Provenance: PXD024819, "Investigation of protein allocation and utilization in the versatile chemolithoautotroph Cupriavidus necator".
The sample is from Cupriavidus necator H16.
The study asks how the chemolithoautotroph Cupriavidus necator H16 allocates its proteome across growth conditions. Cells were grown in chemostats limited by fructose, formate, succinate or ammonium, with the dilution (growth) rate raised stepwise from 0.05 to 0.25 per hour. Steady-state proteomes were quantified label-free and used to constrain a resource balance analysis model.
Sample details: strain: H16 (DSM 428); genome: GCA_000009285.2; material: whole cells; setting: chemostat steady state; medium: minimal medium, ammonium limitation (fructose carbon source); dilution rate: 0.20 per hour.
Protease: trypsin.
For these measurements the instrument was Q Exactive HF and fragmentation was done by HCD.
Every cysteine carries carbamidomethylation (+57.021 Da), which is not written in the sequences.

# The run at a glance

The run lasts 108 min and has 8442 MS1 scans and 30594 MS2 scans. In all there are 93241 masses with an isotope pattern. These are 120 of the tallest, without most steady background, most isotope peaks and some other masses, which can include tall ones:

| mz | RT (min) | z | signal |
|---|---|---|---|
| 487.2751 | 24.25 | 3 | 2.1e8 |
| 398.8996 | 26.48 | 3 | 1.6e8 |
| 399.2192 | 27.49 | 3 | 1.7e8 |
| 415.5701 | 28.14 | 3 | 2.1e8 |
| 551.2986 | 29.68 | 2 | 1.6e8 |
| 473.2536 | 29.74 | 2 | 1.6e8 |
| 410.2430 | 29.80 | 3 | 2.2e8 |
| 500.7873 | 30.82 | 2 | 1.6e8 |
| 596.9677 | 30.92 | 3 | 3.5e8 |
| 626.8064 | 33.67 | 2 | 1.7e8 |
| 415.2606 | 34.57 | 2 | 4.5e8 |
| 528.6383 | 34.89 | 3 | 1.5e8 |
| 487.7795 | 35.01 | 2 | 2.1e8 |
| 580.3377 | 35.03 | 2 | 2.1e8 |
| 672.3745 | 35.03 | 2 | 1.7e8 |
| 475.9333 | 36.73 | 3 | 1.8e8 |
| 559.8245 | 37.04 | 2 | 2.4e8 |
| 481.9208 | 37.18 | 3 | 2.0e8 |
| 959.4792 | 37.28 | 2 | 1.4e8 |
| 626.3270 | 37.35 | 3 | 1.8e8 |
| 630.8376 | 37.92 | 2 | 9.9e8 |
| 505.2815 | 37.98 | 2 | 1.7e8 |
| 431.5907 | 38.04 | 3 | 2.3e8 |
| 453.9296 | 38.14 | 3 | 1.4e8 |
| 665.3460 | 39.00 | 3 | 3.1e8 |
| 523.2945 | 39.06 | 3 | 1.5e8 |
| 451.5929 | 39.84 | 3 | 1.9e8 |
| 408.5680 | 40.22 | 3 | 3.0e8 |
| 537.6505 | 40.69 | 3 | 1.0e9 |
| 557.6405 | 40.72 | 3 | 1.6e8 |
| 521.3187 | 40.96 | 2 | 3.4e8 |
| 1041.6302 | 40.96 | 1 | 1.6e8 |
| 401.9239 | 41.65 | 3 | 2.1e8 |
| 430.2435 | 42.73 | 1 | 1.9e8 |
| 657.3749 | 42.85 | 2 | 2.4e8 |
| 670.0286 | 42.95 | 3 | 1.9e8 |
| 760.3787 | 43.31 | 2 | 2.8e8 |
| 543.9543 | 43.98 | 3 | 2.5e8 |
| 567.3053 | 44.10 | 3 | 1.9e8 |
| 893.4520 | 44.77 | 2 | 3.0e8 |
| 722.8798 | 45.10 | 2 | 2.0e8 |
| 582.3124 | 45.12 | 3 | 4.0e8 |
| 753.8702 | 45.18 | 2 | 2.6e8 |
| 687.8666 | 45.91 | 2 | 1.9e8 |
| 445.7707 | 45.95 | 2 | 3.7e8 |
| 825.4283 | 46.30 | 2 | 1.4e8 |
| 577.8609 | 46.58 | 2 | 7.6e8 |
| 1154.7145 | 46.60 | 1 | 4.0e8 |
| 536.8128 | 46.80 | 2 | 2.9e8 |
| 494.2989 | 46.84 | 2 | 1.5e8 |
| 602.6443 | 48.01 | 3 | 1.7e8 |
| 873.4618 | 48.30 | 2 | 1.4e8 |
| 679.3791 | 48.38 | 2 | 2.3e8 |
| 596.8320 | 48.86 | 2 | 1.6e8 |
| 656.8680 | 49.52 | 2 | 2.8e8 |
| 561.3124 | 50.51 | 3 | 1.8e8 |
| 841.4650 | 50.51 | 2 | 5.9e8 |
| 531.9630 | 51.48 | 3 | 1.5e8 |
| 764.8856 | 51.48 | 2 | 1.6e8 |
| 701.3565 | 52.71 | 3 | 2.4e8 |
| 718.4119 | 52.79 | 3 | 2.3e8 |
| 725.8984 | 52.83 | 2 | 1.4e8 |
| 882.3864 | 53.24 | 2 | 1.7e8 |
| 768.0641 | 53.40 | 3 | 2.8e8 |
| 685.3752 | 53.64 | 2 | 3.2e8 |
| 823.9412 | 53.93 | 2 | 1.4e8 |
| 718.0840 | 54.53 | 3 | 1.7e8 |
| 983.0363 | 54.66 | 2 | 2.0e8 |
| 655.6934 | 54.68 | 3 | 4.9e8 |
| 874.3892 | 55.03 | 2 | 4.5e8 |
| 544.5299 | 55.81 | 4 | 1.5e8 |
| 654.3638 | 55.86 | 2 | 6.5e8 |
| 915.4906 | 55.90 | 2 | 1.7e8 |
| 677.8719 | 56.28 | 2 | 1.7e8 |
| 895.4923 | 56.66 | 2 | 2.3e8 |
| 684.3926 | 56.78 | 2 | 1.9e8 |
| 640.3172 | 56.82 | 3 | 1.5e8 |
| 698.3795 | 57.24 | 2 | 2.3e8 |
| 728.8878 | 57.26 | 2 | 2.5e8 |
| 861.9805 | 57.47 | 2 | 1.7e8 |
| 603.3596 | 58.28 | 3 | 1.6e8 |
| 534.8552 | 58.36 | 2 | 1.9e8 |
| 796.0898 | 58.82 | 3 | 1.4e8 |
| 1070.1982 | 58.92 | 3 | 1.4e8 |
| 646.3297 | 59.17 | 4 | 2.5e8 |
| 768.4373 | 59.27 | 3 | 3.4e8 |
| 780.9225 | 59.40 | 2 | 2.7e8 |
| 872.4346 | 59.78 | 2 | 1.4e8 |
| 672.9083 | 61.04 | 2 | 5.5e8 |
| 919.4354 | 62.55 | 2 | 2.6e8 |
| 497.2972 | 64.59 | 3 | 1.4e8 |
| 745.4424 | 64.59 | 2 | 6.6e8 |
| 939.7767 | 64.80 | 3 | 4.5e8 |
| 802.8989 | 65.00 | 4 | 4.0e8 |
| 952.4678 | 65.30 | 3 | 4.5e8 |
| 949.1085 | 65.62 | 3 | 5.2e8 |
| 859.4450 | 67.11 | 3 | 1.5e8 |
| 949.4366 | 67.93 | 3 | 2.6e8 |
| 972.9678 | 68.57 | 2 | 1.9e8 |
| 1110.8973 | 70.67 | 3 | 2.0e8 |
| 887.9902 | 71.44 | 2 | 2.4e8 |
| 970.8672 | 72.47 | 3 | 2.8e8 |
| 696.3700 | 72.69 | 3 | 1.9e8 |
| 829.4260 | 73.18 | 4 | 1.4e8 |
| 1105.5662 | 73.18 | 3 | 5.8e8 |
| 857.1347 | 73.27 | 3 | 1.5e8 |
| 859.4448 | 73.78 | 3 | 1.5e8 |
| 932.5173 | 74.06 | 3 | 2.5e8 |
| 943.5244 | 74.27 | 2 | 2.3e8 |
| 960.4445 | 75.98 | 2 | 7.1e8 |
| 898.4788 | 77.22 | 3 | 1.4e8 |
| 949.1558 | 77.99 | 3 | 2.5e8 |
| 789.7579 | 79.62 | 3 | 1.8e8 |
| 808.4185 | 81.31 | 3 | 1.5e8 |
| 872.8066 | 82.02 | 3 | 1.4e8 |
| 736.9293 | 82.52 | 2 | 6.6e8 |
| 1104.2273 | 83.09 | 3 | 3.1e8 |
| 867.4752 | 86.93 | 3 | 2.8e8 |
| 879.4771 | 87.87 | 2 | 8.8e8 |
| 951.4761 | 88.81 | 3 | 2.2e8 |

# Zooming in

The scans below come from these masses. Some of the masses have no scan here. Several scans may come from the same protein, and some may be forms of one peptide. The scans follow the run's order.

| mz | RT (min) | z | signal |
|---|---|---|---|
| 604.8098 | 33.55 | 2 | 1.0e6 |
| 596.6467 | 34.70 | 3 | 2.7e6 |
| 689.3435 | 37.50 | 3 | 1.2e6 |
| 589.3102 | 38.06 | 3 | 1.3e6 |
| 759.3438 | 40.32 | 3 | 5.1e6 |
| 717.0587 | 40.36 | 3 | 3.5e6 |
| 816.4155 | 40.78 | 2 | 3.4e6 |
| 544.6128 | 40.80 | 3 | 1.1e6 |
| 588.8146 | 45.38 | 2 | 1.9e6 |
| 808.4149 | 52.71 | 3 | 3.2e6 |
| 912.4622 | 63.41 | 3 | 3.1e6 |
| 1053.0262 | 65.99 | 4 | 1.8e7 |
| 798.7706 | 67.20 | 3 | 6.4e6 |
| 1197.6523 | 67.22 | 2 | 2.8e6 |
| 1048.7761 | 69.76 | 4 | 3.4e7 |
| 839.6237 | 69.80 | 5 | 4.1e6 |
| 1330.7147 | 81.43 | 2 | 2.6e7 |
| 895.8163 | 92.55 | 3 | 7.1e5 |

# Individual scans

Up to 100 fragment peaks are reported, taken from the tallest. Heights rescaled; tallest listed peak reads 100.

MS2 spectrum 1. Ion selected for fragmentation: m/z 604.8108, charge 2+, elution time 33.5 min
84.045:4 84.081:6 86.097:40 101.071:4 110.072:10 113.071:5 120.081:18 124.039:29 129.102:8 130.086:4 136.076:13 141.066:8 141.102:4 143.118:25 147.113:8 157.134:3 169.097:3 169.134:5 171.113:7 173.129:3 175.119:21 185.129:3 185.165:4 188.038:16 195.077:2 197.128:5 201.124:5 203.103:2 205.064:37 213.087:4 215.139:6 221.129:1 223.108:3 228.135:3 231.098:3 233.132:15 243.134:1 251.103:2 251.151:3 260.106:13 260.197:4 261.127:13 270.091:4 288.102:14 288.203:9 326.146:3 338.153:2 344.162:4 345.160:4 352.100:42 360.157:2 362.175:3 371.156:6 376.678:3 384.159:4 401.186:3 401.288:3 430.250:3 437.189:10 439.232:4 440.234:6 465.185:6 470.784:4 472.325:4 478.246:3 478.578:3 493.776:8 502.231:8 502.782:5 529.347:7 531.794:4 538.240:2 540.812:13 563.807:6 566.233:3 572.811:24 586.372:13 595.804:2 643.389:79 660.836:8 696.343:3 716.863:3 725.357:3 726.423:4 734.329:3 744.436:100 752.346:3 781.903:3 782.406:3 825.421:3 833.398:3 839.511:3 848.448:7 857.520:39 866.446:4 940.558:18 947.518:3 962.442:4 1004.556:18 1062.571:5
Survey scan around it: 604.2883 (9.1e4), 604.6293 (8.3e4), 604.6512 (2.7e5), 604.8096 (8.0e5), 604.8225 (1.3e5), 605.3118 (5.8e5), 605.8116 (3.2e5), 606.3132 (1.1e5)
Peak assignments: 86.097 -> imm. L/I; 141.066 -> b2-CH4SO; 157.134 -> internal AL-CO; 175.119 -> y1; 185.129 -> internal AL; 197.128 -> internal LT-H2O; 205.064 -> b2; 215.139 -> internal LT; 233.132 -> internal M(ox)L-CO; 261.127 -> internal M(ox)L; 288.102 -> b3-CH4SO; 288.203 -> y2; 344.162 -> internal M(ox)LT-H2O; 352.100 -> b3; 362.175 -> internal M(ox)LT; 401.186 -> b4-CH4SO; 401.288 -> y3; 437.189 -> a4; 465.185 -> b4; 470.784 -> y10-CH4SO²⁺; 472.325 -> y4; 493.776 -> y10-H2O²⁺; 502.231 -> b5-CH4SO; 502.782 -> y10²⁺; 529.347 -> y5; 538.240 -> a5; 566.233 -> b5; 572.811 -> parent-CH4SO²⁺; 586.372 -> y6; 595.804 -> parent-H2O²⁺; 643.389 -> y7; 726.423 -> y8-H2O; 744.436 -> y8; 839.511 -> y9-H2O; 857.520 -> y9; 940.558 -> y10-CH4SO; 1004.556 -> y10
Call: GM(ox)M(ox)LTGGGALLR (99%)
From: Cell shape-determining protein MreB (mreB, Q0KFF6)

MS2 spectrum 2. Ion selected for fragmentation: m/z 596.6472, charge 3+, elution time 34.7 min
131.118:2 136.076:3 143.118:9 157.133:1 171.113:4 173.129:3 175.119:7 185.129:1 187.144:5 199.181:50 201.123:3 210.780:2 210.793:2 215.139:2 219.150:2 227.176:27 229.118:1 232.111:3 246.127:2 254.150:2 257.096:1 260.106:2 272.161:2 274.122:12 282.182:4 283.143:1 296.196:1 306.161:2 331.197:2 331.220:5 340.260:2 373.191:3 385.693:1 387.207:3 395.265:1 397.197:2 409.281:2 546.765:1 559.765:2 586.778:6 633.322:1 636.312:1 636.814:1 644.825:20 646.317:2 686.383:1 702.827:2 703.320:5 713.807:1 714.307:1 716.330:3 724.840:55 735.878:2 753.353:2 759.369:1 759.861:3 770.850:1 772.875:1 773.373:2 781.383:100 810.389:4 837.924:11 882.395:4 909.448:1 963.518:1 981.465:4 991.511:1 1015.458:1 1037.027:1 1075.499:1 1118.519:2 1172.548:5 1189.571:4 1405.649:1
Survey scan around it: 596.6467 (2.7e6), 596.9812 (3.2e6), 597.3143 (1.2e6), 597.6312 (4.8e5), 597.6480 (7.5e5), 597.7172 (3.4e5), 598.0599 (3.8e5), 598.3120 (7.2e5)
Peak assignments: 175.119 -> y1; 199.181 -> a2; 201.123 -> internal VE-CO; 227.176 -> b2; 229.118 -> internal VE; 232.111 -> internal CV-CO; 246.127 -> internal IC-CO; 260.106 -> internal CV; 274.122 -> internal IC; 331.220 -> y2; 340.260 -> b3; 373.191 -> internal ICV; 387.207 -> internal IIC; 546.765 -> y9²⁺; 586.778 -> y10-NH3²⁺; 636.312 -> y11-NH3²⁺; 636.814 -> y11-NH3²⁺ iso1; 644.825 -> y11²⁺; 716.330 -> y12-NH3²⁺; 724.840 -> y12²⁺; 772.875 -> y13-NH3²⁺; 773.373 -> y13-NH3²⁺ iso1; 781.383 -> y13²⁺; 837.924 -> y14²⁺; 1075.499 -> y9-NH3; 1172.548 -> y10-NH3; 1189.571 -> y10
Call: IIICVPCGSTQVERR (99%)
From: Cell shape-determining protein MreB (mreB, Q0KFF6)

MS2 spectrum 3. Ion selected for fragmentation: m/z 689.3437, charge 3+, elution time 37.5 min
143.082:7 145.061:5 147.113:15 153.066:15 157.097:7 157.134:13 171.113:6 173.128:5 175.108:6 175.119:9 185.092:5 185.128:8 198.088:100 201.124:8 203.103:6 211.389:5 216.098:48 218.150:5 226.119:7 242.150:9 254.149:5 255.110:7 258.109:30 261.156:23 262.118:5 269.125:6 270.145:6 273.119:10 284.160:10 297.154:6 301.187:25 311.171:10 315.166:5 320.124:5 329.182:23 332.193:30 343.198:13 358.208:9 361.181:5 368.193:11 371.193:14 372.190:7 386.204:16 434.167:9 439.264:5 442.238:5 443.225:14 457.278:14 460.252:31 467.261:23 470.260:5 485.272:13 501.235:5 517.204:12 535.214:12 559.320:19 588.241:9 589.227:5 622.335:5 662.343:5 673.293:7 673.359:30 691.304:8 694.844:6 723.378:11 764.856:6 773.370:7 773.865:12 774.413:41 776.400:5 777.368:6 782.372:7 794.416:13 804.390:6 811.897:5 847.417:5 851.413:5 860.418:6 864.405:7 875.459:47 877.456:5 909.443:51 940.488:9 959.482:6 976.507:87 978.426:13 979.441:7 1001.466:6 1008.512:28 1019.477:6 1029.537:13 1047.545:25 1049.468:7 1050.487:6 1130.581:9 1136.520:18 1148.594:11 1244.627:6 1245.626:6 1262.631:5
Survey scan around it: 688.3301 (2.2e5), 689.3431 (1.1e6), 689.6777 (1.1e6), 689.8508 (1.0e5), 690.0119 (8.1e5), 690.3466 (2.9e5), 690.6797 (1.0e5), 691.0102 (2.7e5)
Peak assignments: no ion series assigned
Call: unidentified

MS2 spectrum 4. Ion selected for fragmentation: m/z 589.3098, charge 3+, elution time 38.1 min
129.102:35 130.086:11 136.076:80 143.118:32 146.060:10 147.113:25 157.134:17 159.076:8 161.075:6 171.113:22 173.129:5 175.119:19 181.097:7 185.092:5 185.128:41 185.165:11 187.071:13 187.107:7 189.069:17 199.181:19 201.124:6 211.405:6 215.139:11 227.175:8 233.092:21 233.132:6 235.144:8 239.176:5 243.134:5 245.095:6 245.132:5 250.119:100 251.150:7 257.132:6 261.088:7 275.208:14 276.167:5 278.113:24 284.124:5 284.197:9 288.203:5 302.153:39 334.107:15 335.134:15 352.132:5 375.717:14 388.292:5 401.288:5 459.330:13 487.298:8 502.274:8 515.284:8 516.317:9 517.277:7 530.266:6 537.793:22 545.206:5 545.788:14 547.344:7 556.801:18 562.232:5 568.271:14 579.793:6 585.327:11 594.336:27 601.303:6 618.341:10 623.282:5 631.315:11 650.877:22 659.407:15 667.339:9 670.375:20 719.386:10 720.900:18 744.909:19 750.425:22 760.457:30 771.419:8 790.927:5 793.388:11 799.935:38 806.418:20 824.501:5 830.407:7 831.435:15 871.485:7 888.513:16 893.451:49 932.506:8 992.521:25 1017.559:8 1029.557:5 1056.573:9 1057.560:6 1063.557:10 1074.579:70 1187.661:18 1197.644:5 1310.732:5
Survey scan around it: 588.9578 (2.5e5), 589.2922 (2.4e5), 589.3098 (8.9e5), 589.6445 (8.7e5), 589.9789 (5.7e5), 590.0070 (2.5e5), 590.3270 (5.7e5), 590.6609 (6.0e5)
Peak assignments: 129.102 -> y1-H2O; 130.086 -> y1-NH3; 136.076 -> imm. Y; 147.113 -> y1; 250.119 -> a2; 261.088 -> b2-NH3; 275.208 -> y2; 278.113 -> b2; 284.197 -> internal LIG; 302.153 -> internal GML; 335.134 -> b3; 352.132 -> internal YGM; 388.292 -> y3; 459.330 -> y4; 537.793 -> y10²⁺; 562.232 -> b5-NH3; 585.327 -> y11-H2O²⁺; 594.336 -> y11²⁺; 650.877 -> y12²⁺; 659.407 -> y6; 744.909 -> y14²⁺; 760.457 -> y7; 871.485 -> y8-NH3; 888.513 -> y8; 1017.559 -> y9; 1056.573 -> y10-H2O; 1057.560 -> y10-NH3; 1074.579 -> y10; 1187.661 -> y11
Call: NYGMLIGEQTAEAIKK (99%)
From: Cell shape-determining protein MreB (mreB, Q0KFF6)

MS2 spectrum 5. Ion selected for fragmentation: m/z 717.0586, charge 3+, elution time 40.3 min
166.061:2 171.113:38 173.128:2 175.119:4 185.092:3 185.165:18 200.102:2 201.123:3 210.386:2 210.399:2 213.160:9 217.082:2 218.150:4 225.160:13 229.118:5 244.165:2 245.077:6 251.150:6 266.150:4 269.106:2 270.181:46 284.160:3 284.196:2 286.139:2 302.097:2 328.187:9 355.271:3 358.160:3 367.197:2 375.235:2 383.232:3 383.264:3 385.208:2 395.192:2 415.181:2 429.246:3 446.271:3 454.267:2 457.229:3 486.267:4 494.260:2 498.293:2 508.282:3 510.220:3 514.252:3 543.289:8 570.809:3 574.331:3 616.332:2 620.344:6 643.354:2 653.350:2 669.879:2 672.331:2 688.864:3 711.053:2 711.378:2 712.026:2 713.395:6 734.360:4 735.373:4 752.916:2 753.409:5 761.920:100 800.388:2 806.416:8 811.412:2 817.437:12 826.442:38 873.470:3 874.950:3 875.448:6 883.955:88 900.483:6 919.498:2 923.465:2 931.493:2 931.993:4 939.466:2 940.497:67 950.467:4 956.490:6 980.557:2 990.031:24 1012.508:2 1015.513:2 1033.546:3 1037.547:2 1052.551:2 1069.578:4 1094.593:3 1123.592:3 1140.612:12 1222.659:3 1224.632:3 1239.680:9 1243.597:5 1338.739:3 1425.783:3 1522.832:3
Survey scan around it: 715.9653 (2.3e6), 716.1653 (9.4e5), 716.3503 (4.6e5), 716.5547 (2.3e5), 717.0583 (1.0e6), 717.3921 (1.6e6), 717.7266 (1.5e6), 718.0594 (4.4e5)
Peak assignments: 171.113 -> b2; 185.092 -> internal PS; 185.165 -> internal IV-CO; 201.123 -> y2-NH3; 213.160 -> internal IV; 217.082 -> internal DE-CO; 218.150 -> y2; 229.118 -> internal LD; 245.077 -> internal DE; 266.150 -> internal PSV-H2O; 270.181 -> b3; 284.160 -> internal PSV; 284.196 -> internal VAI; 328.187 -> internal VLD; 355.271 -> a4; 358.160 -> internal LDE; 383.232 -> internal PSVV; 383.264 -> b4; 429.246 -> y4; 454.267 -> internal PSVVA; 457.229 -> internal VLDE; 486.267 -> y5; 498.293 -> b5; 543.289 -> y6; 570.809 -> y11²⁺; 620.344 -> y12²⁺; 669.879 -> y13²⁺; 672.331 -> y7; 711.053 -> parent-H2O³⁺; 711.378 -> parent-NH3³⁺; 713.395 -> y14²⁺; 752.916 -> y15-H2O²⁺; 753.409 -> y15-NH3²⁺; 761.920 -> y15²⁺; 800.388 -> y8; 811.412 -> b8; 817.437 -> y16-H2O²⁺; 826.442 -> y16²⁺; 874.950 -> y17-H2O²⁺; 875.448 -> y17-NH3²⁺; 883.955 -> y17²⁺; 900.483 -> b18-H2O²⁺; 931.493 -> y18-H2O²⁺; 931.993 -> y18-H2O²⁺ iso1; 939.466 -> y9-NH3; 940.497 -> y18²⁺; 956.490 -> y9; 990.031 -> y19²⁺; 1052.551 -> y10-NH3; 1069.578 -> y10; 1123.592 -> y11-NH3; 1140.612 -> y11; 1222.659 -> y12-NH3; 1239.680 -> y12; 1338.739 -> y13; 1425.783 -> y14; 1522.832 -> y15
Call: GIVLDEPSVVAIRQEGGPNAK (99%)
From: Cell shape-determining protein MreB (mreB, Q0KFF6)

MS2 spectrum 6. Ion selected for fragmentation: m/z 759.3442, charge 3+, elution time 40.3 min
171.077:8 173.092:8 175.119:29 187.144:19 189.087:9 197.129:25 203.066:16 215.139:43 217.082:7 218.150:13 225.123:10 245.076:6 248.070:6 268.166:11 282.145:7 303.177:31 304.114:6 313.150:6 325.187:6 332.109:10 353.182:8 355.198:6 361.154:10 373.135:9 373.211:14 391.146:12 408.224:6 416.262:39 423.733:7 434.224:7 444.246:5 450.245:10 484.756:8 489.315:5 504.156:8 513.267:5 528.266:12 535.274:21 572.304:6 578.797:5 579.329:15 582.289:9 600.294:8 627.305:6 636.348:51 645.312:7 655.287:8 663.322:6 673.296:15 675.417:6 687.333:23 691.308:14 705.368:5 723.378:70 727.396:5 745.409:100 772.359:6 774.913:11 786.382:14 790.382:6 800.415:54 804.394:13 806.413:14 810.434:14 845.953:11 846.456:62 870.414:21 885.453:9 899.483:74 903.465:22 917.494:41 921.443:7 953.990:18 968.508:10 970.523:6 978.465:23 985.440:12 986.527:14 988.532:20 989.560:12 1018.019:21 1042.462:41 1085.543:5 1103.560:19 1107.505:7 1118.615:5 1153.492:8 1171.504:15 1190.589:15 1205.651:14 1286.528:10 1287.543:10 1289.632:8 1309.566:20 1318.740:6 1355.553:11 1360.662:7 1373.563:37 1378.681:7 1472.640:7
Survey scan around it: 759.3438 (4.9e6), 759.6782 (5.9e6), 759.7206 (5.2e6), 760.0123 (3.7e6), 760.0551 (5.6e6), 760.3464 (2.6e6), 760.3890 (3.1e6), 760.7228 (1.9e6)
Peak assignments: 175.119 -> y1; 187.144 -> a2; 197.129 -> b2-H2O; 215.139 -> b2; 268.166 -> b3-H2O; 303.177 -> y2; 332.109 -> internal SDE; 355.198 -> b4-H2O; 361.154 -> internal SCL; 373.211 -> b4; 416.262 -> y3; 444.246 -> b5; 513.267 -> b6-H2O; 579.329 -> y4; 636.348 -> y5; 673.296 -> b7-H2O; 691.308 -> b7; 705.368 -> y6-H2O; 723.378 -> y6; 786.382 -> b8-H2O; 804.394 -> b8; 806.413 -> y7-CH4SO; 870.414 -> y7; 885.453 -> b9-H2O; 903.465 -> b9; 921.443 -> y8-CH4SO; 978.465 -> y9-CH4SO; 985.440 -> y8; 1042.462 -> y9; 1107.505 -> y10-CH4SO; 1153.492 -> y10-H2O; 1171.504 -> y10; 1286.528 -> y11; 1309.566 -> y12-CH4SO; 1355.553 -> y12-H2O; 1373.563 -> y12; 1472.640 -> y13
Call: LTASASCLVSDEGDM(ox)SGYLQR (99%)
From: Chaperone protein HtpG (htpG, Q0K8D7)

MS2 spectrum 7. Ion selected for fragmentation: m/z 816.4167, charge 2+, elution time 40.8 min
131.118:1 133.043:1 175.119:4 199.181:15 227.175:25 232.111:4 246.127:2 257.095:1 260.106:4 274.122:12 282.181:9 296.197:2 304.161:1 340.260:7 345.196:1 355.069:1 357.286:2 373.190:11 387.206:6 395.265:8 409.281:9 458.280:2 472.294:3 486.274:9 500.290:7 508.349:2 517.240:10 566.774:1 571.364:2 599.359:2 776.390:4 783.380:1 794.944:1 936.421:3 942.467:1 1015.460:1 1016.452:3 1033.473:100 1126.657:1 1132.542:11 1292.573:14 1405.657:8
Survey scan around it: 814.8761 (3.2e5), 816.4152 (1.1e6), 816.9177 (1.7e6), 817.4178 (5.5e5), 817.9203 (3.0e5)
Relative to scan 2, this peptide measures about 156.10 Da lighter. Shared peaks include that scan's b2, b3 and y1. Moved by the same mass, divided by the ion's charge: that scan's y10 to 1033.473 (y9 here), y11²⁺ to 566.774 (y10²⁺ here).
Peak assignments: 133.043 -> imm. C(cam); 175.119 -> y1; 199.181 -> a2; 227.175 -> b2; 232.111 -> internal CV-CO; 246.127 -> internal IC-CO; 260.106 -> internal CV; 274.122 -> internal IC; 304.161 -> y2; 340.260 -> b3; 373.190 -> internal ICV; 387.206 -> internal IIC; 472.294 -> a4; 486.274 -> internal IICV; 500.290 -> b4; 517.240 -> y9²⁺; 566.774 -> y10²⁺; 571.364 -> a5; 599.359 -> b5; 776.390 -> y7; 936.421 -> y8; 1015.460 -> y9-H2O; 1016.452 -> y9-NH3; 1033.473 -> y9; 1132.542 -> y10; 1292.573 -> y11; 1405.657 -> y12
Call: IIICVPCGSTQVER (99%)
From: Cell shape-determining protein MreB (mreB, Q0KFF6)

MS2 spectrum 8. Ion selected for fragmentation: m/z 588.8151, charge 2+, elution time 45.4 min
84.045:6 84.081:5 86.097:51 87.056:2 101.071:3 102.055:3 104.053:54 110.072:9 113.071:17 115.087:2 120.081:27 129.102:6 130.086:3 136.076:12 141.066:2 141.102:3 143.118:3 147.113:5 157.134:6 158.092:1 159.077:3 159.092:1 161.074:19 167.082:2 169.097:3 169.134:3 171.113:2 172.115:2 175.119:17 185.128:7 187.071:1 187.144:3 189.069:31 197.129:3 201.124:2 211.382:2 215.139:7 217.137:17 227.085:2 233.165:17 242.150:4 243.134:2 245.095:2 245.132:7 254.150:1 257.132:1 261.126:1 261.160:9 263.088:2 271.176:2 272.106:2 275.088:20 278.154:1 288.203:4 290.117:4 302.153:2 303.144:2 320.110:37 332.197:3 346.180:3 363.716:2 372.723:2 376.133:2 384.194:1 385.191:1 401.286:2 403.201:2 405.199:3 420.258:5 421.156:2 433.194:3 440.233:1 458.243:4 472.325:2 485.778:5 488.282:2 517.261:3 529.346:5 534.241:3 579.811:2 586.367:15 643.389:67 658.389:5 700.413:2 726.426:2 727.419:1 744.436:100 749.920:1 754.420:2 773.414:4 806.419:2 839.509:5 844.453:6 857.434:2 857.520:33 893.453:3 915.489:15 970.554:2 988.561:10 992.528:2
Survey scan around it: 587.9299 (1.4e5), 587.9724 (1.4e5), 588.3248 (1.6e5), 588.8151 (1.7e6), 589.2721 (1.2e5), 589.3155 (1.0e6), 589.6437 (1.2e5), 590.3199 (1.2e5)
Relative to scan 1, the neutral mass is about 31.99 Da lighter. The peaks in common include that scan's y2, y3, y4, y5, y6, y7, y8 and y9. Shifted by that mass: that scan's b3 to 320.110, b4 to 433.194, b5 to 534.241.
Peak assignments: 86.097 -> imm. L/I; 104.053 -> imm. M; 141.066 -> internal TG-H2O; 157.134 -> internal AL-CO; 158.092 -> y1-NH3; 159.077 -> internal TG; 161.074 -> a2; 175.119 -> y1; 185.128 -> internal AL; 187.144 -> internal LT-CO; 189.069 -> b2; 197.129 -> internal LT-H2O; 215.139 -> internal LT; 217.137 -> internal ML-CO; 242.150 -> internal GAL; 245.132 -> internal ML; 263.088 -> internal MM; 271.176 -> y2-NH3; 288.203 -> y2; 320.110 -> b3; 346.180 -> internal MLT; 363.716 -> y8-H2O²⁺; 372.723 -> y8²⁺; 401.286 -> y3; 403.201 -> internal MLTG; 405.199 -> a4; 420.258 -> y9-H2O²⁺; 433.194 -> b4; 472.325 -> y4; 485.778 -> y10-H2O²⁺; 529.346 -> y5; 534.241 -> b5; 579.811 -> parent-H2O²⁺; 586.367 -> y6; 643.389 -> y7; 726.426 -> y8-H2O; 744.436 -> y8; 839.509 -> y9-H2O; 857.520 -> y9; 970.554 -> y10-H2O; 988.561 -> y10
Call: GMMLTGGGALLR (99%)
From: Cell shape-determining protein MreB (mreB, Q0KFF6)
Likely also present: FLAADAVELAR (2+), giving 261.160 -> b2; 332.197 -> b3; 488.282 -> y4; 658.389 -> y6; 773.414 -> y7; 844.453 -> y8; 915.489 -> y9

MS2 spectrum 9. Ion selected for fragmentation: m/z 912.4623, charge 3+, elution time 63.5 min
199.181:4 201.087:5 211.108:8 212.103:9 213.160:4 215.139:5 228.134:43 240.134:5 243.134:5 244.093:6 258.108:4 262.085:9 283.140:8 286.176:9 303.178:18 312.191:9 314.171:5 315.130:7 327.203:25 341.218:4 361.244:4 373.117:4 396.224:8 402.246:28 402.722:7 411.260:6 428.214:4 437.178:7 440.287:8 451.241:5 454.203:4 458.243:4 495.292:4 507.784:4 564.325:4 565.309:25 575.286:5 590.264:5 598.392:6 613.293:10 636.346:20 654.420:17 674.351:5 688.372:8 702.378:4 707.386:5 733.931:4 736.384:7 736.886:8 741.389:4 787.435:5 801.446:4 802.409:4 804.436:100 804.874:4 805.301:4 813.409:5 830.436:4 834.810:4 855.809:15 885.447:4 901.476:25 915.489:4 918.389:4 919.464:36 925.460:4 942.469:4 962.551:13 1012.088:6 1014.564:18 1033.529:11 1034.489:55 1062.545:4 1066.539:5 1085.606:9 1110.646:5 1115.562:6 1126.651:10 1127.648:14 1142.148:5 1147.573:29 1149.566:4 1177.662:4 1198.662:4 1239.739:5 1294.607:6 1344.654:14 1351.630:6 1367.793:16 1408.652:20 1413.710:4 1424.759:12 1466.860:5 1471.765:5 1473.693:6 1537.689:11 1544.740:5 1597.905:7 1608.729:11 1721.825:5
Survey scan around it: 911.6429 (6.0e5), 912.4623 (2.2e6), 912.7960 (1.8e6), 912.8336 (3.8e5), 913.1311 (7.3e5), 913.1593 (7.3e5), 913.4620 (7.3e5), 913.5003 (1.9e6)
Peak assignments: 201.087 -> internal AE; 211.108 -> b2-NH3; 213.160 -> internal VL; 228.134 -> b2; 240.134 -> internal PAA; 244.093 -> internal DQ; 258.108 -> internal AEG; 262.085 -> internal GGM(ox); 303.178 -> y2; 314.171 -> internal LAE; 315.130 -> internal DQA; 327.203 -> b3; 341.218 -> internal QVL; 402.246 -> y3; 402.722 -> y7²⁺; 428.214 -> internal DQAL; 440.287 -> b4; 565.309 -> y4; 636.346 -> y5; 702.378 -> b6; 707.386 -> y6; 804.436 -> y7; 804.874 -> y15²⁺; 813.409 -> b7-NH3; 830.436 -> b7; 901.476 -> b8; 919.464 -> y8; 1014.564 -> b9; 1034.489 -> y9; 1127.648 -> b10; 1147.573 -> y10; 1294.607 -> y11; 1344.654 -> y13-CH4SO; 1351.630 -> y12; 1408.652 -> y13; 1473.693 -> y14-CH4SO; 1537.689 -> y14; 1544.740 -> y15-CH4SO; 1608.729 -> y15; 1721.825 -> y16
Call: VQVLFDQALLAEGGM(ox)LDDPAAYVQR (99%)
From: Chaperone protein HtpG (htpG, Q0K8D7)
Likely also present: GNPNALM(ox)VVGAVMVGAIETNKPPVTLK (3+), giving 361.244 -> y3; 454.203 -> b5; 654.420 -> y6; 1126.651 -> y10; 1367.793 -> y13; 1466.860 -> y14; 1597.905 -> y15

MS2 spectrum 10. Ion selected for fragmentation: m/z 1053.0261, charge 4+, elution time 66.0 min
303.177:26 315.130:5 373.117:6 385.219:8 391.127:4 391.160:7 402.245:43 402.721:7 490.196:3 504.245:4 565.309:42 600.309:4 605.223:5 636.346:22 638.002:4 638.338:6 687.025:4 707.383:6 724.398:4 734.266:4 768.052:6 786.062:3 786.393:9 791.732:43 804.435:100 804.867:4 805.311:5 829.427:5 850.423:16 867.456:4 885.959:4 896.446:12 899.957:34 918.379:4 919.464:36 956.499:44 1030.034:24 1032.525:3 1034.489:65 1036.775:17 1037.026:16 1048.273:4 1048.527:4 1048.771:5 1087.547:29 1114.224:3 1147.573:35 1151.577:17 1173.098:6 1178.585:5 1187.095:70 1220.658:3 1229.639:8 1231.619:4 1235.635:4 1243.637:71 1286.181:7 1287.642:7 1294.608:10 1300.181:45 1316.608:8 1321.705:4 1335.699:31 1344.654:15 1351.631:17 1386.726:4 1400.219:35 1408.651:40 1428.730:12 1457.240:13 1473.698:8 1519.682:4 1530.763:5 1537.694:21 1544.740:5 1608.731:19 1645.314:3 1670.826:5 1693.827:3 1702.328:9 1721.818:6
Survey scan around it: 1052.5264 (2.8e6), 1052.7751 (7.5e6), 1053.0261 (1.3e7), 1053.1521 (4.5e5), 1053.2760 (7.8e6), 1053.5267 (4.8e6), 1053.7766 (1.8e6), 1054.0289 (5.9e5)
Peak assignments: 303.177 -> y2; 315.130 -> internal DQA; 385.219 -> b3; 391.127 -> internal EGGM(ox); 391.160 -> internal FDQ; 402.245 -> y3; 402.721 -> y7²⁺; 504.245 -> internal LFDQ; 565.309 -> y4; 600.309 -> b16³⁺; 636.346 -> y5; 638.002 -> b17³⁺; 638.338 -> b17³⁺ iso1; 687.025 -> b18³⁺; 707.383 -> y6; 724.398 -> b6; 768.052 -> b20³⁺; 786.393 -> b14²⁺; 791.732 -> b21³⁺; 804.435 -> y7; 804.867 -> y15²⁺; 829.427 -> b22³⁺; 850.423 -> b15²⁺; 896.446 -> b8; 899.957 -> b16²⁺; 919.464 -> y8; 956.499 -> b17²⁺; 1030.034 -> b18²⁺; 1034.489 -> y9; 1048.273 -> parent-NH3⁴⁺; 1048.527 -> parent-NH3⁴⁺ iso1; 1048.771 -> parent-NH3⁴⁺ iso2; 1087.547 -> b19²⁺; 1147.573 -> y10; 1151.577 -> b20²⁺; 1178.585 -> b21-NH3²⁺; 1187.095 -> b21²⁺; 1243.637 -> b22²⁺; 1294.608 -> y11; 1300.181 -> b23²⁺; 1316.608 -> b12; 1335.699 -> b24²⁺; 1344.654 -> y13-CH4SO; 1351.631 -> y12; 1400.219 -> b25²⁺; 1408.651 -> y13; 1428.730 -> b26²⁺; 1457.240 -> b27²⁺; 1473.698 -> y14-CH4SO; 1519.682 -> y14-H2O; 1530.763 -> b28²⁺; 1537.694 -> y14; 1544.740 -> y15-CH4SO; 1608.731 -> y15; 1693.827 -> b31-NH3²⁺; 1702.328 -> b31²⁺; 1721.818 -> y16
Call: LRDLPEGDAFSDRVQVLFDQALLAEGGM(ox)LDDPAAYVQR via the M+2 peak (99%)
From: Chaperone protein HtpG (htpG, Q0K8D7)

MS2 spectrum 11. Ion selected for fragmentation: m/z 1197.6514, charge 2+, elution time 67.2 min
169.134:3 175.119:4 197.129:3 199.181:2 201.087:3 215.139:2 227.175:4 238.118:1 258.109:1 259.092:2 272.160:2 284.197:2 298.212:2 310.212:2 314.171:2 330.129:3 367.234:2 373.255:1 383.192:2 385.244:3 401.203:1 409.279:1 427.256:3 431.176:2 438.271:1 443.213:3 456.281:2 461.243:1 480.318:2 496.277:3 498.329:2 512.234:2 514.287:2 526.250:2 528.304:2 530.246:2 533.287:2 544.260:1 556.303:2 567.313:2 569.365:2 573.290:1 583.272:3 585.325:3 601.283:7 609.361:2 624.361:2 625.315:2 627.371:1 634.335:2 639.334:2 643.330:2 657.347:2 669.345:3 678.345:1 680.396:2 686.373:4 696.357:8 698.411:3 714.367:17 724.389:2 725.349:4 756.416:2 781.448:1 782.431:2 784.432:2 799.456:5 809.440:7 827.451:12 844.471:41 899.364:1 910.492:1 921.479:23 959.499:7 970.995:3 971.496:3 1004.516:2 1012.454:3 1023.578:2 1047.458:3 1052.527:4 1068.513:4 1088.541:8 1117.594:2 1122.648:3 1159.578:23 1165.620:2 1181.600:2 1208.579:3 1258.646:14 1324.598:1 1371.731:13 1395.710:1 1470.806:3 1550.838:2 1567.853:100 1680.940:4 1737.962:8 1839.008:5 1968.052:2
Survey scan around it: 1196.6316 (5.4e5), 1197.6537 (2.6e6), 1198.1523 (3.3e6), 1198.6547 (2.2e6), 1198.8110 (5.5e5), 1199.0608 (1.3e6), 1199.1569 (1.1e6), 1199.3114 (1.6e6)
Peak assignments: 169.134 -> internal PV-CO; 175.119 -> y1; 197.129 -> internal PV; 199.181 -> a2; 201.087 -> internal AE; 215.139 -> internal LT; 227.175 -> b2; 259.092 -> internal EE; 272.160 -> internal TGL; 284.197 -> internal LVA; 298.212 -> b3; 310.212 -> internal LPV; 314.171 -> internal LAE; 330.129 -> internal AEE; 367.234 -> internal GLPV; 373.255 -> y3; 401.203 -> internal ETGL; 409.279 -> internal PVLV; 427.256 -> b4; 431.176 -> internal AEET; 443.213 -> internal LAEE; 480.318 -> internal PVLVA; 528.304 -> a5; 533.287 -> y4; 556.303 -> b5; 609.361 -> internal PVLVAE; 634.335 -> y5; 639.334 -> b6-H2O; 657.347 -> b6; 686.373 -> y12²⁺; 696.357 -> b7-H2O; 714.367 -> b7; 784.432 -> y14²⁺; 799.456 -> a8; 809.440 -> b8-H2O; 827.451 -> b8; 844.471 -> y7; 959.499 -> y8; 1023.578 -> b10; 1088.541 -> y9; 1159.578 -> y10; 1258.646 -> y11; 1371.731 -> y12; 1470.806 -> y13; 1550.838 -> b15; 1567.853 -> y14; 1680.940 -> y15; 1737.962 -> y16; 1839.008 -> y17; 1968.052 -> y18
Call: LLAEETGLPVLVAEDPLTCVVR (99%)
From: Cell shape-determining protein MreB (mreB, Q0KFF6)

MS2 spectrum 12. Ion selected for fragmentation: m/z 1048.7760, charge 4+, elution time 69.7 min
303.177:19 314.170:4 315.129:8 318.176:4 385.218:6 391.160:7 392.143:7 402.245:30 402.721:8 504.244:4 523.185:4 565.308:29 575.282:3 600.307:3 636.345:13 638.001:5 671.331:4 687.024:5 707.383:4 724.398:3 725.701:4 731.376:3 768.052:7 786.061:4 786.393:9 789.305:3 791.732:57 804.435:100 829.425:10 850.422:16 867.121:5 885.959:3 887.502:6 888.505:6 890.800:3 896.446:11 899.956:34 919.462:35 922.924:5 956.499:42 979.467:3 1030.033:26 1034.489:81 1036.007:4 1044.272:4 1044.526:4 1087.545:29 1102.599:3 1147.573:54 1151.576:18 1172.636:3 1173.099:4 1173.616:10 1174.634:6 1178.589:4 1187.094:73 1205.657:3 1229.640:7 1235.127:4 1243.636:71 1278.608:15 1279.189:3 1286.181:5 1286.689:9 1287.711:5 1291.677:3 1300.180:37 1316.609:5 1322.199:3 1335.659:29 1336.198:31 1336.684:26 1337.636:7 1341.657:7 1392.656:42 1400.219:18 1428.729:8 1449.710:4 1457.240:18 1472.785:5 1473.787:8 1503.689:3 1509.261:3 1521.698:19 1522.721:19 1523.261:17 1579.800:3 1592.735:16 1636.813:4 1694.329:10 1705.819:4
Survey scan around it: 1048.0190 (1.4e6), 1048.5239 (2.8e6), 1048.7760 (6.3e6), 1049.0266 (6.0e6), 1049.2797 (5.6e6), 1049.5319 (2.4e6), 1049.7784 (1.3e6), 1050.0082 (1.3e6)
Peak assignments: 303.177 -> y2; 314.170 -> internal LAE; 315.129 -> internal DQA; 385.218 -> b3; 391.160 -> internal FDQ; 402.245 -> y3; 402.721 -> y7²⁺; 504.244 -> internal LFDQ; 565.308 -> y4; 600.307 -> b16³⁺; 636.345 -> y5; 638.001 -> b17³⁺; 687.024 -> b18³⁺; 707.383 -> y6; 724.398 -> b6; 768.052 -> b20³⁺; 786.393 -> b14²⁺; 791.732 -> b21³⁺; 804.435 -> y7; 829.425 -> b22³⁺; 850.422 -> b15²⁺; 867.121 -> b23³⁺; 890.800 -> b24³⁺; 896.446 -> b8; 899.956 -> b16²⁺; 919.462 -> y8; 956.499 -> b17²⁺; 1030.033 -> b18²⁺; 1034.489 -> y9; 1044.272 -> parent-NH3⁴⁺; 1044.526 -> parent-NH3⁴⁺ iso1; 1087.545 -> b19²⁺; 1147.573 -> y10; 1151.576 -> b20²⁺; 1178.589 -> b21-NH3²⁺; 1187.094 -> b21²⁺; 1235.127 -> b22-NH3²⁺; 1243.636 -> b22²⁺; 1278.608 -> y11; 1300.180 -> b23²⁺; 1316.609 -> b12; 1392.656 -> y13; 1400.219 -> b25²⁺; 1428.729 -> b26²⁺; 1457.240 -> b27²⁺; 1503.689 -> y14-H2O; 1521.698 -> y14; 1592.735 -> y15; 1636.813 -> b30²⁺; 1694.329 -> b31²⁺; 1705.819 -> y16
Call: LRDLPEGDAFSDRVQVLFDQALLAEGGMLDDPAAYVQR via the M+1 peak (99%)
From: Chaperone protein HtpG (htpG, Q0K8D7)

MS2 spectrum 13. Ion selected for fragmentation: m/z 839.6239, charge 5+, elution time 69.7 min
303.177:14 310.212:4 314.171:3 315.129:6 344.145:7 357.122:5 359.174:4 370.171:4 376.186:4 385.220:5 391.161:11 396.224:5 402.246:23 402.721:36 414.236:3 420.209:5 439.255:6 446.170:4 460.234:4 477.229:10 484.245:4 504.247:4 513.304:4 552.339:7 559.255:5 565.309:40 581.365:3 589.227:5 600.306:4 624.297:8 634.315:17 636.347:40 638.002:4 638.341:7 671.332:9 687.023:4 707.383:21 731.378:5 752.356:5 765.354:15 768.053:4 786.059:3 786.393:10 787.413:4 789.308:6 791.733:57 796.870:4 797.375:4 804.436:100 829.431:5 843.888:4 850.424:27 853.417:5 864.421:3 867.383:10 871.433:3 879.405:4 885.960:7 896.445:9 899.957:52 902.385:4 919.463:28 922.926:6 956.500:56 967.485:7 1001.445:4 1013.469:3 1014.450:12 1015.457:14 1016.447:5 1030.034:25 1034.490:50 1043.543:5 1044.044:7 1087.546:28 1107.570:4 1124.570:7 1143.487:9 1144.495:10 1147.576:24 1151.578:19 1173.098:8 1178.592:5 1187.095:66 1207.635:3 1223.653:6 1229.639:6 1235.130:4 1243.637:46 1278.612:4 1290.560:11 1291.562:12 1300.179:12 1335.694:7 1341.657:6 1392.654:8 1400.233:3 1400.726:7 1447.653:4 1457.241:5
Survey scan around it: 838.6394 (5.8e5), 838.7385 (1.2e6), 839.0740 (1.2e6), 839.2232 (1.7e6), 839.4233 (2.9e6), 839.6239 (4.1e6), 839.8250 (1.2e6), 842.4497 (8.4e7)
Peak assignments: 303.177 -> y2; 314.171 -> internal LAE; 315.129 -> internal DQA; 344.145 -> internal LDD; 359.174 -> internal GGML; 376.186 -> internal LFD; 385.220 -> b3; 391.161 -> internal FDQ; 402.246 -> y3; 402.721 -> y7²⁺; 460.234 -> y8²⁺; 484.245 -> b9²⁺; 504.247 -> internal LFDQ; 565.309 -> y4; 600.306 -> b16³⁺; 636.347 -> y5; 638.002 -> b17³⁺; 638.341 -> b17³⁺ iso1; 687.023 -> b18³⁺; 707.383 -> y6; 768.053 -> b20³⁺; 786.393 -> b14²⁺; 787.413 -> y7-NH3; 791.733 -> b21³⁺; 796.870 -> y15²⁺; 797.375 -> y15²⁺ iso1; 804.436 -> y7; 829.431 -> b22³⁺; 850.424 -> b15²⁺; 853.417 -> y16²⁺; 896.445 -> b8; 899.957 -> b16²⁺; 919.463 -> y8; 956.500 -> b17²⁺; 967.485 -> b9; 1030.034 -> b18²⁺; 1034.490 -> y9; 1087.546 -> b19²⁺; 1147.576 -> y10; 1151.578 -> b20²⁺; 1178.592 -> b21-NH3²⁺; 1187.095 -> b21²⁺; 1235.130 -> b22-NH3²⁺; 1243.637 -> b22²⁺; 1278.612 -> y11; 1300.179 -> b23²⁺; 1335.694 -> b24²⁺; 1392.654 -> y13; 1457.241 -> b27²⁺
Call: LRDLPEGDAFSDRVQVLFDQALLAEGGMLDDPAAYVQR via the M+3 peak (99%)
From: Chaperone protein HtpG (htpG, Q0K8D7)

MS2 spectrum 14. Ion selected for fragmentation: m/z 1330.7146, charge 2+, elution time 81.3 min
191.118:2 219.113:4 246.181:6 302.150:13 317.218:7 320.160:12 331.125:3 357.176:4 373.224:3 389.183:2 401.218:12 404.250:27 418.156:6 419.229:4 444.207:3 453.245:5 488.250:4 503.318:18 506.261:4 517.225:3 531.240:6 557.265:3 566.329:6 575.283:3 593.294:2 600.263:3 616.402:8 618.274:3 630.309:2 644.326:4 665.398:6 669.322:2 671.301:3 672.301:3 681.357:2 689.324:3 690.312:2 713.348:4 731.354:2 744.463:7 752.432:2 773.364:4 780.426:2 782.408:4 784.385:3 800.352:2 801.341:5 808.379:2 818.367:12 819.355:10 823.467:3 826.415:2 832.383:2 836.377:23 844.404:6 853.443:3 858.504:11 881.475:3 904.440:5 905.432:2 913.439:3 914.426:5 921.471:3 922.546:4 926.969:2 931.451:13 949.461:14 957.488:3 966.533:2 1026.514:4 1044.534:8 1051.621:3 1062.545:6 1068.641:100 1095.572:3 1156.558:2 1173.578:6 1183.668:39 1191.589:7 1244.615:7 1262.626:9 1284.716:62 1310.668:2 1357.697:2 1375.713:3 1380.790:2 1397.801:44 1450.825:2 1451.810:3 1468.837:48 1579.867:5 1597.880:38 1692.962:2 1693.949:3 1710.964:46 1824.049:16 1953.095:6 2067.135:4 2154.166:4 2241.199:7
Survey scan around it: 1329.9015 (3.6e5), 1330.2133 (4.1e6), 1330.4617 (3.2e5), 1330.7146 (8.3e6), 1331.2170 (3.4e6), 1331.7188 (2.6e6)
Peak assignments: 191.118 -> a2; 219.113 -> b2; 246.181 -> y2; 302.150 -> b3-H2O; 317.218 -> y3; 320.160 -> b3; 331.125 -> internal SNE; 357.176 -> internal NEI; 401.218 -> b4-H2O; 404.250 -> y4; 418.156 -> internal SSNE; 419.229 -> b4; 444.207 -> internal SNEI; 453.245 -> internal PLNQ; 488.250 -> b5-H2O; 503.318 -> y5; 506.261 -> b5; 566.329 -> internal PLNQI; 575.283 -> b6-H2O; 593.294 -> b6; 616.402 -> y6; 665.398 -> internal PLNQIV; 689.324 -> b7-H2O; 690.312 -> b7-NH3; 744.463 -> y7; 808.379 -> a8; 818.367 -> b8-H2O; 819.355 -> b8-NH3; 836.377 -> b8; 858.504 -> y8; 921.471 -> a9; 931.451 -> b9-H2O; 949.461 -> b9; 1044.534 -> b10-H2O; 1051.621 -> y10-NH3; 1062.545 -> b10; 1068.641 -> y10; 1173.578 -> b11-H2O; 1183.668 -> y11; 1191.589 -> b11; 1244.615 -> b12-H2O; 1262.626 -> b12; 1284.716 -> y12; 1357.697 -> b13-H2O; 1375.713 -> b13; 1397.801 -> y13; 1450.825 -> y14-H2O; 1451.810 -> y14-NH3; 1468.837 -> y14; 1579.867 -> y15-H2O; 1597.880 -> y15; 1692.962 -> y16-H2O; 1693.949 -> y16-NH3; 1710.964 -> y16; 1824.049 -> y17; 1953.095 -> y18; 2067.135 -> y19; 2154.166 -> y20; 2241.199 -> y21
Call: AFTVSSNEILEALTDPLNQIVSAVK via the M+1 peak (99%)
From: Cell shape-determining protein MreB (mreB, Q0KFF6)

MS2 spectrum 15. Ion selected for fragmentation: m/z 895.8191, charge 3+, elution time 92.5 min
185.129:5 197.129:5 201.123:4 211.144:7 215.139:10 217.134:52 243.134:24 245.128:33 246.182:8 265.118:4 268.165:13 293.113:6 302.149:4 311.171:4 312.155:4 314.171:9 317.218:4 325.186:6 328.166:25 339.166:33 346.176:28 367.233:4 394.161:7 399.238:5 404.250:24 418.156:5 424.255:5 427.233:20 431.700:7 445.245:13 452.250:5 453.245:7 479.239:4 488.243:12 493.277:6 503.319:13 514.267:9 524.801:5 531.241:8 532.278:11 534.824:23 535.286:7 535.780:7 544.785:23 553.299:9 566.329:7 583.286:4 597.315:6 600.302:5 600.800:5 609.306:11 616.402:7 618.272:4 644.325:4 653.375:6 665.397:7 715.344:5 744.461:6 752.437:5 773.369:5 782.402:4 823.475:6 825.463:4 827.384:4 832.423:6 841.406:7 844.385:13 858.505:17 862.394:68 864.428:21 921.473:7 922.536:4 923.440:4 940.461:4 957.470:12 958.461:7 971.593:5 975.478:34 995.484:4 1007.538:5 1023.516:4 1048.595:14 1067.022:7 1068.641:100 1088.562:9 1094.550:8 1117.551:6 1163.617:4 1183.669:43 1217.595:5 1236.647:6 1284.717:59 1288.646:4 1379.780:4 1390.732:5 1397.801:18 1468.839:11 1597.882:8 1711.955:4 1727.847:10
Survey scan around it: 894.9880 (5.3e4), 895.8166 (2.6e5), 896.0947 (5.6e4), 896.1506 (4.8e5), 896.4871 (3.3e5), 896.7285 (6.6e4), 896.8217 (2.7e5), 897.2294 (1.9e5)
Peak assignments: 185.129 -> internal AL; 197.129 -> internal LT-H2O; 201.123 -> internal TV; 211.144 -> internal PL; 215.139 -> internal LT; 217.134 -> a2; 243.134 -> internal EI; 245.128 -> b2; 246.182 -> y2; 314.171 -> internal LEA; 317.218 -> y3; 325.186 -> internal PLN; 328.166 -> b3-H2O; 346.176 -> b3; 404.250 -> y4; 418.156 -> internal SSNE; 427.233 -> b4-H2O; 445.245 -> b4; 453.245 -> internal PLNQ; 503.319 -> y5; 514.267 -> b5-H2O; 532.278 -> b5; 534.824 -> y10²⁺; 566.329 -> internal PLNQI; 616.402 -> y6; 665.397 -> internal PLNQIV; 715.344 -> b7-H2O; 744.461 -> y7; 844.385 -> b8-H2O; 858.505 -> y8; 862.394 -> b8; 957.470 -> b9-H2O; 971.593 -> y9; 975.478 -> b9; 1068.641 -> y10; 1088.562 -> b10; 1183.669 -> y11; 1217.595 -> b11; 1284.717 -> y12; 1288.646 -> b12; 1379.780 -> y13-H2O; 1397.801 -> y13; 1468.839 -> y14; 1597.882 -> y15
Call: (+26)-AFTVSSNEILEALTDPLNQIVSAVK (75%); or other (25%)
From: Cell shape-determining protein MreB (mreB, Q0KFF6), if the peptide is right

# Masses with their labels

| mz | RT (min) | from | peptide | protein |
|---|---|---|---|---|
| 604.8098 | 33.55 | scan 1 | GM(ox)M(ox)LTGGGALLR | mreB |
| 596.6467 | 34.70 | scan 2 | IIICVPCGSTQVERR | mreB |
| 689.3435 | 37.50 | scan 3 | unknown | - |
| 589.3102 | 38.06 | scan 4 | NYGMLIGEQTAEAIKK | mreB |
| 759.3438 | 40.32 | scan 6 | LTASASCLVSDEGDM(ox)SGYLQR | htpG |
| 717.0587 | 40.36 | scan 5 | GIVLDEPSVVAIRQEGGPNAK | mreB |
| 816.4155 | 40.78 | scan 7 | IIICVPCGSTQVER | mreB |
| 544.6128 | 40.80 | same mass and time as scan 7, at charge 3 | IIICVPCGSTQVER | mreB |
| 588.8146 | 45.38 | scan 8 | GMMLTGGGALLR | mreB |
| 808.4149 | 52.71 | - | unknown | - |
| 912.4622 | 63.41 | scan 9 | VQVLFDQALLAEGGM(ox)LDDPAAYVQR | htpG |
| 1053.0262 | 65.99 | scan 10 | LRDLPEGDAFSDRVQVLFDQALLAEGGM(ox)LDDPAAYVQR via the M+2 peak | htpG |
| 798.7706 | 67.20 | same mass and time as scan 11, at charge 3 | LLAEETGLPVLVAEDPLTCVVR | mreB |
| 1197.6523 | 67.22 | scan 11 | LLAEETGLPVLVAEDPLTCVVR | mreB |
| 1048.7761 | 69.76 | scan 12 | LRDLPEGDAFSDRVQVLFDQALLAEGGMLDDPAAYVQR via the M+1 peak | htpG |
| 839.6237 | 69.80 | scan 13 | LRDLPEGDAFSDRVQVLFDQALLAEGGMLDDPAAYVQR via the M+3 peak | htpG |
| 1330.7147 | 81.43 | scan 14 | AFTVSSNEILEALTDPLNQIVSAVK via the M+1 peak | mreB |
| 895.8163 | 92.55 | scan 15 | (+26)-AFTVSSNEILEALTDPLNQIVSAVK (uncertain) | mreB, if the peptide is right |

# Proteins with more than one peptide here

- Scans 1, 2, 4, 5, 7, 8, 11 and 14: 7 peptides of Cell shape-determining protein MreB (mreB, Q0KFF6). These scans cover residues 30-50, 111-125, 206-221, 249-273, 291-302 and 307-328 of its 347 residues. Scan 15 may belong here too.
- Scans 6, 9, 10, 12 and 13: 3 peptides of Chaperone protein HtpG (htpG, Q0K8D7). These scans cover residues 542-562 and 590-627 of its 633 residues.